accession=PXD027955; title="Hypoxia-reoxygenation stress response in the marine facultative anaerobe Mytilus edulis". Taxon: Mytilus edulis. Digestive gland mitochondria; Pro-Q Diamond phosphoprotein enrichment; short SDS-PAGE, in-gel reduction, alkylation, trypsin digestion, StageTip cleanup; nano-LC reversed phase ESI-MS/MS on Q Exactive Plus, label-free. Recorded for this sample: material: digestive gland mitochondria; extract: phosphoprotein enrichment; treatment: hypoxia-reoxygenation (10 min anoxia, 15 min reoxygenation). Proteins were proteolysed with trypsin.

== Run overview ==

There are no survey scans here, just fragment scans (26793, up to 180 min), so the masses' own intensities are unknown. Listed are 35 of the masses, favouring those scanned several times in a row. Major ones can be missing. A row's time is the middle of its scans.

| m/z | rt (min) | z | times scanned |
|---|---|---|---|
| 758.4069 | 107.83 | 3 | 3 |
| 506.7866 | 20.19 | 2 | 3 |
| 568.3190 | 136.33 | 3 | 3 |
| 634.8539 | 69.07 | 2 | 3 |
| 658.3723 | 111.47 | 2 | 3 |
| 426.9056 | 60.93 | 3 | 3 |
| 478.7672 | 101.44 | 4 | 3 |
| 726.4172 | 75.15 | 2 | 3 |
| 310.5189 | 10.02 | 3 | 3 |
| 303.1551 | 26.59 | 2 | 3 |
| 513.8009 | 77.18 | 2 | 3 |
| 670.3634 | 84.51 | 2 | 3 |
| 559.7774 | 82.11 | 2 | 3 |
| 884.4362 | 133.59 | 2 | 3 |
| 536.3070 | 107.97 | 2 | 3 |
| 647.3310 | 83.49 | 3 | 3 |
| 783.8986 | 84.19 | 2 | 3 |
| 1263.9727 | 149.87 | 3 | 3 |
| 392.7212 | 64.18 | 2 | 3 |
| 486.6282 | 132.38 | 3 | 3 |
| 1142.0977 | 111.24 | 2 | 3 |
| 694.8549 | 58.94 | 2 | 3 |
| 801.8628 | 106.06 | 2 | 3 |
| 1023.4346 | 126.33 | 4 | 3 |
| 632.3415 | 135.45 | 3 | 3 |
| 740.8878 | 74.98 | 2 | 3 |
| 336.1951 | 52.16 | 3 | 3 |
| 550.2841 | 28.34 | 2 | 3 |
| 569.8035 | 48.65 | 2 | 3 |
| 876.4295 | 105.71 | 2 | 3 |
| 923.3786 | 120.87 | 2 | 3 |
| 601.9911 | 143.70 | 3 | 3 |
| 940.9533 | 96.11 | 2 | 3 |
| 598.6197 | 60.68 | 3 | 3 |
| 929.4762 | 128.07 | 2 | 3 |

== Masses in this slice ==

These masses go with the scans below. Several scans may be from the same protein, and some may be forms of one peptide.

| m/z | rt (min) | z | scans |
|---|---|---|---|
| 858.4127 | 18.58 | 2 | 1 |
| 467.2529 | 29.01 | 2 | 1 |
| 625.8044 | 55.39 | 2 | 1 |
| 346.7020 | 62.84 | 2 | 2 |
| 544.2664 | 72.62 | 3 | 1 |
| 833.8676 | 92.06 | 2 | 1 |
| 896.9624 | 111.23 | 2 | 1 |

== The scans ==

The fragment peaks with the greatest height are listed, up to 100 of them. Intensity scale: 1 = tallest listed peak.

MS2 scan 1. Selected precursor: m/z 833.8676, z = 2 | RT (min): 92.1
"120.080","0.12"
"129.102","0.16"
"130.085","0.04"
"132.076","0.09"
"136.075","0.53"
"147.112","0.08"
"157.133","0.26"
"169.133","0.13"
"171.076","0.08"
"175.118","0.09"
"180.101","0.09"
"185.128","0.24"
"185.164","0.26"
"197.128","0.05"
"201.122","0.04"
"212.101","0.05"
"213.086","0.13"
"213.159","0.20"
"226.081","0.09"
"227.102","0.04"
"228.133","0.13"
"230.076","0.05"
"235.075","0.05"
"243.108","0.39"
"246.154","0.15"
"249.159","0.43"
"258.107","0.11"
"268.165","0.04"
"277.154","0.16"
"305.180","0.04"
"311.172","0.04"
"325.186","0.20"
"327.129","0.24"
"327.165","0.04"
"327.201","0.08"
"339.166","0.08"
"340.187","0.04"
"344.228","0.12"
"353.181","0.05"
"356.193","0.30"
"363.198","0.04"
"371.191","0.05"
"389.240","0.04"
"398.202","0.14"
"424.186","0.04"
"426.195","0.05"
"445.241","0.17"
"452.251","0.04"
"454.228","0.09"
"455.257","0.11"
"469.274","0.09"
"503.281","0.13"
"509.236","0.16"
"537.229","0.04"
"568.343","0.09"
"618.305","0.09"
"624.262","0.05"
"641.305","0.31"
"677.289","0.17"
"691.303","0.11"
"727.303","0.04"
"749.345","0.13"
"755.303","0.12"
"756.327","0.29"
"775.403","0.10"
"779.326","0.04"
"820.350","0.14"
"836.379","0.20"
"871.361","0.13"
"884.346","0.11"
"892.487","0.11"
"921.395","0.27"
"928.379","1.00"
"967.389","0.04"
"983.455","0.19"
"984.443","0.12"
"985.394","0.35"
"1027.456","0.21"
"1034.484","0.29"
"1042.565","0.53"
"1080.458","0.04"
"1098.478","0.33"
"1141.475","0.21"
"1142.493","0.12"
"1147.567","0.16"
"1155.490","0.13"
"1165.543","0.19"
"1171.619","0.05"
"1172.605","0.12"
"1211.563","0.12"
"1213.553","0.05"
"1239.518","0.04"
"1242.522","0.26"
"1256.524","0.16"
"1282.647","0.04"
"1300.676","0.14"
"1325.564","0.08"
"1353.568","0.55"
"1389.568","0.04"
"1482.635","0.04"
Candidates:
* ALEPDNVGDDFMTSR (confidence 90%)
Peak identities: 120.080 is immonium F, 157.133 is a2, 175.118 is y1, 185.128 is b2, 327.129 is int. PDN, 340.187 is int. LEP, 363.198 is y3, 426.195 is int. PDNV, 641.305 is y5, 677.289 is y12^2+, 756.327 is y6, 871.361 is y7, 928.379 is y8, 1027.456 is y9, 1155.490 is b11-H2O, 1256.524 is y11, 1353.568 is y12
Likely co-fragmented peptide: VINQLLTEMDGM[+15.9949]SAK [z=2] - 147.112 is y1, 213.159 is b2, 305.180 is y3, 327.201 is b3, 455.257 is b4, 509.236 is y5, 568.343 is b5, 624.262 is y6, 755.303 is y7, 884.346 is y8, 985.394 is y9, 1098.478 is y10, 1211.563 is y11

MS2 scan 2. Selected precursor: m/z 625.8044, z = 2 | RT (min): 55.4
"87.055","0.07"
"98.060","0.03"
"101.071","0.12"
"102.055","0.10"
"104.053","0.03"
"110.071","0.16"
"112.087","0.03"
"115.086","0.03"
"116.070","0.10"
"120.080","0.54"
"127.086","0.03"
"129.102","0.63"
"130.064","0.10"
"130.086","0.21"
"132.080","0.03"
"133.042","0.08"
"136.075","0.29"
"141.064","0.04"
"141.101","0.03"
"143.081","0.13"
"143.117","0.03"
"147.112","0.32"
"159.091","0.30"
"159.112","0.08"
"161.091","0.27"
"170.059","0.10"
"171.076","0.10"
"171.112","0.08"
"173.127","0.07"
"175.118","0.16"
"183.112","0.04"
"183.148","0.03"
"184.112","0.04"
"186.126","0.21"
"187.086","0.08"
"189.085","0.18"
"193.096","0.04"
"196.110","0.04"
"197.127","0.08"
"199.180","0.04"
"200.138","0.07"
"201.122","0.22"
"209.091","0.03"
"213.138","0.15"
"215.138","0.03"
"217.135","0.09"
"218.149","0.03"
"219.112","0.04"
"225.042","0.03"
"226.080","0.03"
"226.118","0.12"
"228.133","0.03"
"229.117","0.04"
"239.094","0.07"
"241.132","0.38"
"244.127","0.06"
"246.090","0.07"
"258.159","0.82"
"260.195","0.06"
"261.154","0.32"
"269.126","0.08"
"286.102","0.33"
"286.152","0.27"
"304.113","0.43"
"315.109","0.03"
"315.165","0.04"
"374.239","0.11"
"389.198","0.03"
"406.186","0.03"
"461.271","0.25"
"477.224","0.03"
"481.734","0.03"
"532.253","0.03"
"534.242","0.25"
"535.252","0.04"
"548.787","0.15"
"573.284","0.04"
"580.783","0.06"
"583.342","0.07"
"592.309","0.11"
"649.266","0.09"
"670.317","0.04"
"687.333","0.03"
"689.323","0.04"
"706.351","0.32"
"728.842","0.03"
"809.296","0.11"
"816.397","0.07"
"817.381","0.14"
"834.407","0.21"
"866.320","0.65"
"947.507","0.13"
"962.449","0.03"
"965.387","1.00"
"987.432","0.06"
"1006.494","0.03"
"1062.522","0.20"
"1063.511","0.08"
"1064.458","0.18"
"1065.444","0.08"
Candidates:
* TSDLQNMSLNK (confidence 99%)
Peak identities: 87.055 is immonium N, 101.071 is immonium Q, 104.053 is immonium M, 129.102 is y1-H2O, 130.086 is y1-NH3, 147.112 is y1, 161.091 is a2, 171.076 is b2-H2O, 189.085 is b2, 244.127 is y2-NH3, 261.154 is y2, 286.102 is b3-H2O, 304.113 is b3, 315.165 is int. SLN, 374.239 is y3, 461.271 is y4, 592.309 is y5, 689.323 is y6-NH3, 706.351 is y6, 816.397 is y7-H2O, 817.381 is y7-NH3, 834.407 is y7, 947.507 is y8, 1062.522 is y9

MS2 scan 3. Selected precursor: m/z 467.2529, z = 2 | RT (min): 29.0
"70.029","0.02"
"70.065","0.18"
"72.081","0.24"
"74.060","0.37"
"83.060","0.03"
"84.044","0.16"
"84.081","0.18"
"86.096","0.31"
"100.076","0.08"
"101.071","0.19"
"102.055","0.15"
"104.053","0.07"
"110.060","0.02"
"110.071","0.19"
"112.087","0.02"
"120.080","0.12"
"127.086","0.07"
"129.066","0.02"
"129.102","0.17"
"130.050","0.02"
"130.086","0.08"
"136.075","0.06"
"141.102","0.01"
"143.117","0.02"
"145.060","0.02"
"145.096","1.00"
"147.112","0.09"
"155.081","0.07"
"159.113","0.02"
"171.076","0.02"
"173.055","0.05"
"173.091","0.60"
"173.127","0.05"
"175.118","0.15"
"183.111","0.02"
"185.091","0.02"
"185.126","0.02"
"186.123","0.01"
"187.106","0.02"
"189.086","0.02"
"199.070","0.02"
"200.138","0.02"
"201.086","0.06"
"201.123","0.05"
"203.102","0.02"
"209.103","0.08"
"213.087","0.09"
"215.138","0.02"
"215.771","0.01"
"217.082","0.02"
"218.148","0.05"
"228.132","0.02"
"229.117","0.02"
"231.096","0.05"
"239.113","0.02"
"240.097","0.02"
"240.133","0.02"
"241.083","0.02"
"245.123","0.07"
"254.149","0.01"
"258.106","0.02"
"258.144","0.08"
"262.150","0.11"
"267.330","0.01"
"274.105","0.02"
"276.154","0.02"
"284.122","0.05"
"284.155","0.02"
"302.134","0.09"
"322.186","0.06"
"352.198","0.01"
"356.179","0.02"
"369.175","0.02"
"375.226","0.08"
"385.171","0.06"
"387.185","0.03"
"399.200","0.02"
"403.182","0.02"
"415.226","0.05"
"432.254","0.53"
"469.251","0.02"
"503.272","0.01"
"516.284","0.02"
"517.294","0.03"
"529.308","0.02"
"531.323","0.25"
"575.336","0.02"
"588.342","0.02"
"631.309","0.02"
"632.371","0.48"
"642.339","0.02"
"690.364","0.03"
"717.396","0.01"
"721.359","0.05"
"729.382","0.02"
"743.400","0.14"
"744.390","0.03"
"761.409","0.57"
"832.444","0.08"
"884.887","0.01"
Candidates:
* TAETVGISR (confidence 99%)
Peak identities: 72.081 is immonium V, 74.060 is a1, 84.044 is immonium E-H2O, 86.096 is immonium L/I, 102.055 is immonium E, 112.087 is immonium R-NH3, 145.096 is a2, 155.081 is b2-H2O, 173.091 is b2, 173.127 is int. TV-CO, 175.118 is y1, 183.111 is int. TV-H2O, 201.086 is int. AE, 201.123 is int. TV, 203.102 is int. ET-CO, 213.087 is int. ET-H2O, 231.096 is int. ET, 240.133 is int. TVG-H2O, 245.123 is y2-NH3, 258.144 is int. TVG, 262.150 is y2, 284.122 is b3-H2O, 302.134 is b3, 385.171 is b4-H2O, 387.185 is int. ETVG, 403.182 is b4, 415.226 is y4-NH3, 432.254 is y4, 531.323 is y5, 632.371 is y6, 743.400 is y7-H2O, 744.390 is y7-NH3, 761.409 is y7, 832.444 is y8

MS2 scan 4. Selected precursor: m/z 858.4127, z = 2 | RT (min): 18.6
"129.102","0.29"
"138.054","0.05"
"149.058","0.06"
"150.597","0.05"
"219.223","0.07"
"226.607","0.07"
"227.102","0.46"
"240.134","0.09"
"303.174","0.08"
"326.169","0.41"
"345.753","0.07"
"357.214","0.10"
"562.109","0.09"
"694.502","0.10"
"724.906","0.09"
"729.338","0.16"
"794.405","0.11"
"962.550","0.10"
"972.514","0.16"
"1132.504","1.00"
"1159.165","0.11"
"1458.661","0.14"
Candidates: unassigned

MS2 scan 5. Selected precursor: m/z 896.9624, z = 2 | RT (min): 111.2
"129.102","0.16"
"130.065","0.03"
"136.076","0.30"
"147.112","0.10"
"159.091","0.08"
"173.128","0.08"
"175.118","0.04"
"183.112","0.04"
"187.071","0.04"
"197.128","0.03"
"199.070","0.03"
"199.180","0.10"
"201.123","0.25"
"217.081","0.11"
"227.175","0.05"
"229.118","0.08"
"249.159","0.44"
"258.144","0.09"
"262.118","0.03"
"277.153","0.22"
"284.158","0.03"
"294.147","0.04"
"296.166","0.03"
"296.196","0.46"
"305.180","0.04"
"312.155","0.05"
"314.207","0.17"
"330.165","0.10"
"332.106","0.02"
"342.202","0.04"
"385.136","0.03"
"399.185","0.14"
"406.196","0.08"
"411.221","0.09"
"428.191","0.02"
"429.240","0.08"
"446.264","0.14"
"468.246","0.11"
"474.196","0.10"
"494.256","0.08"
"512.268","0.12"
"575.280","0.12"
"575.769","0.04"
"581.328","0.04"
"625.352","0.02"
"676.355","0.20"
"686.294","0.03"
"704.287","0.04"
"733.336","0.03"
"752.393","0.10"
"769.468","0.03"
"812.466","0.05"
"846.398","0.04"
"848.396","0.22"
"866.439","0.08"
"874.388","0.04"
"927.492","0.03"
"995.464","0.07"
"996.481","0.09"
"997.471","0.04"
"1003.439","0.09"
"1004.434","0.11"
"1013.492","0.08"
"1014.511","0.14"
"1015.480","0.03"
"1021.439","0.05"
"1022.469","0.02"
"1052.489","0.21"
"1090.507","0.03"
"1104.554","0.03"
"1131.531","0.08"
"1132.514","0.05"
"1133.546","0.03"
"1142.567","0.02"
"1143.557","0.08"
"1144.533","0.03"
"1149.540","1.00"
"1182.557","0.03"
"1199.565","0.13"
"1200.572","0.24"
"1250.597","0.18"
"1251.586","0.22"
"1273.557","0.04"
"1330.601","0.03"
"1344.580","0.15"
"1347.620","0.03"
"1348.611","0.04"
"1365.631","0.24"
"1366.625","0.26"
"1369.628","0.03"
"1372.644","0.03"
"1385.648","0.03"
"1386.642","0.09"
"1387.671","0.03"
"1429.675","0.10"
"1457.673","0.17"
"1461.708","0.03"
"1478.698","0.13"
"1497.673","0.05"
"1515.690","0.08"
Candidates:
* LSIIN[+0.9840]TPGFGDTEGLEK picked at isotope +1 (confidence 90%)
Peak identities: 129.102 is y1-H2O, 147.112 is y1, 173.128 is a2, 183.112 is b2-H2O, 187.071 is int. EG, 199.070 is int. N[+0.9840]T-H2O, 199.180 is int. II-CO, 201.123 is b2, 217.081 is int. N[+0.9840]T, 227.175 is int. II, 229.118 is int. IN[+0.9840], 258.144 is y2-H2O, 262.118 is int. GFG, 296.196 is b3-H2O, 312.155 is int. IN[+0.9840]T-H2O, 314.207 is b3, 330.165 is int. IN[+0.9840]T, 342.202 is int. IIN[+0.9840], 429.240 is y4-NH3, 446.264 is y4, 474.196 is int. PGFGD, 575.280 is y11^2+, 625.352 is b6-H2O, 676.355 is y6, 848.396 is y8, 927.492 is b9-NH3, 995.464 is y9, 1052.489 is y10, 1131.531 is y11-H2O, 1132.514 is y11-NH3, 1149.540 is y11, 1200.572 is b12-NH3, 1250.597 is y12, 1347.620 is y13-H2O, 1348.611 is y13-NH3, 1365.631 is y13, 1366.625 is y13 13C, 1385.648 is b14-H2O, 1386.642 is b14-NH3, 1478.698 is y14

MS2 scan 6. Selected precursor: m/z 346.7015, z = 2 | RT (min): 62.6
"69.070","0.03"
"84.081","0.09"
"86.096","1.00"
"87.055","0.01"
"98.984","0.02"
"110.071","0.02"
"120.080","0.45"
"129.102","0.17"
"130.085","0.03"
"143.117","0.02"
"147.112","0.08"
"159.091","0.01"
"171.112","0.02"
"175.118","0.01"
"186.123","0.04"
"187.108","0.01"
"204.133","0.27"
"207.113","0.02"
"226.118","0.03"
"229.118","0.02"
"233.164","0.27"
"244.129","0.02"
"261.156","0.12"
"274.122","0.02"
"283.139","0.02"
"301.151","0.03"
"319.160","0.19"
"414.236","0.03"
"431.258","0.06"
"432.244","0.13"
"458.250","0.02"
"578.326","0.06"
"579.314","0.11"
Candidates: no reliable match

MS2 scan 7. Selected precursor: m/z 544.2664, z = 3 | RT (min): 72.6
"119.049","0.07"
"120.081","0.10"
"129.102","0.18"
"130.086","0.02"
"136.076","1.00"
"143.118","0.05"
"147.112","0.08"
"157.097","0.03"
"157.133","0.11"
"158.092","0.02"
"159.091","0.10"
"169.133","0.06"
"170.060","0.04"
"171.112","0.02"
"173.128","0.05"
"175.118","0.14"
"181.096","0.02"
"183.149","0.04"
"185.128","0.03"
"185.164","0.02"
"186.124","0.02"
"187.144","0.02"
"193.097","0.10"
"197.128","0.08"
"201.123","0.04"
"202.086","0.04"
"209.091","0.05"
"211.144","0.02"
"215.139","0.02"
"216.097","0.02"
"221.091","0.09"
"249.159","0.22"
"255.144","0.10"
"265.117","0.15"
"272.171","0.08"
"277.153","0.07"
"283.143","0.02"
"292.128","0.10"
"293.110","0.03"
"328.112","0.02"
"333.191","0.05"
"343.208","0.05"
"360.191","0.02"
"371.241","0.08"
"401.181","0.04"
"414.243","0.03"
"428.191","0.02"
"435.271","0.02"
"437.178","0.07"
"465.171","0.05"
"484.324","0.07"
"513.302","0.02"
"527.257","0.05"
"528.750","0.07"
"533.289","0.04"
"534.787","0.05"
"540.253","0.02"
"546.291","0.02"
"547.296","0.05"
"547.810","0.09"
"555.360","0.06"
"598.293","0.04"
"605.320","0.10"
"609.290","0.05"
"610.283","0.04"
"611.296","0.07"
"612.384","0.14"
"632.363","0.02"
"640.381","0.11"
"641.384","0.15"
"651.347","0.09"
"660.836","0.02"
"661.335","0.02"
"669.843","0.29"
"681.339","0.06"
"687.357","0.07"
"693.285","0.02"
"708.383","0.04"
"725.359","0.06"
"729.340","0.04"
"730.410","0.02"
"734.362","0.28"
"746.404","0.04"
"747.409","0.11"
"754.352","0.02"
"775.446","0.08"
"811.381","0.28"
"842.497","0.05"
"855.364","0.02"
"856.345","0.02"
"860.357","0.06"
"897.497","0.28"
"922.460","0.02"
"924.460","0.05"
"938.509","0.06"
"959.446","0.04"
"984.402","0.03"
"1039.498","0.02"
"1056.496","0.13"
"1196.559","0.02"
Candidates:
* YEEDRYYGAIVPR (confidence 99%)
Peak identities: 136.076 is immonium Y, 158.092 is y1-NH3, 175.118 is y1, 186.124 is y3^2+, 255.144 is y2-NH3, 265.117 is a2, 272.171 is y2, 292.128 is int. YGA, 293.110 is b2, 371.241 is y3, 401.181 is int. EDR, 484.324 is y4, 540.253 is int. RYYG, 547.810 is y9^2+, 555.360 is y5, 605.320 is y10^2+, 612.384 is y6, 660.836 is y11-H2O^2+, 661.335 is y11-NH3^2+, 669.843 is y11^2+, 693.285 is b5, 725.359 is y12-H2O^2+, 734.362 is y12^2+, 775.446 is y7, 856.345 is b6, 938.509 is y8

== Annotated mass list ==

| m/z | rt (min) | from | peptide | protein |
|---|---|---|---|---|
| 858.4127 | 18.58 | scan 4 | unknown | - |
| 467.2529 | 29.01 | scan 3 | TAETVGISR | DNA polymerase subunit gamma-1 (A0A8S3SMI3) |
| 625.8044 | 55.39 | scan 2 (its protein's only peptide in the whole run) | TSDLQNMSLNK | MACPF domain-containing protein (A0A8S3TI81) (rests on one peptide) |
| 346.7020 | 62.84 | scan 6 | unknown | - |
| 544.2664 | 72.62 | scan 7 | YEEDRYYGAIVPR | DNA polymerase subunit gamma-1 (A0A8S3SMI3) |
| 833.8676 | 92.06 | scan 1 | ALEPDNVGDDFMTSR | DNA polymerase subunit gamma-1 (A0A8S3SMI3) |
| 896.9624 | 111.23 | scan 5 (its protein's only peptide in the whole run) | LSIIN[+0.9840]TPGFGDTEGLEK picked at isotope +1 | MACPF domain-containing protein (A0A8S3TI81) (rests on one peptide) |

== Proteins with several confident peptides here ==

- Scans 1, 3 and 7: 3 peptides of DNA polymerase subunit gamma-1 (MEDL_34650, A0A8S3SMI3). These scans cover residues 63-75, 510-518 and 607-621 of its 769 residues.
- Scans 2 and 5: 2 peptides of MACPF domain-containing protein (MEDL_41642, A0A8S3TI81). These scans cover residues 148-164 and 404-414 of its 917 residues.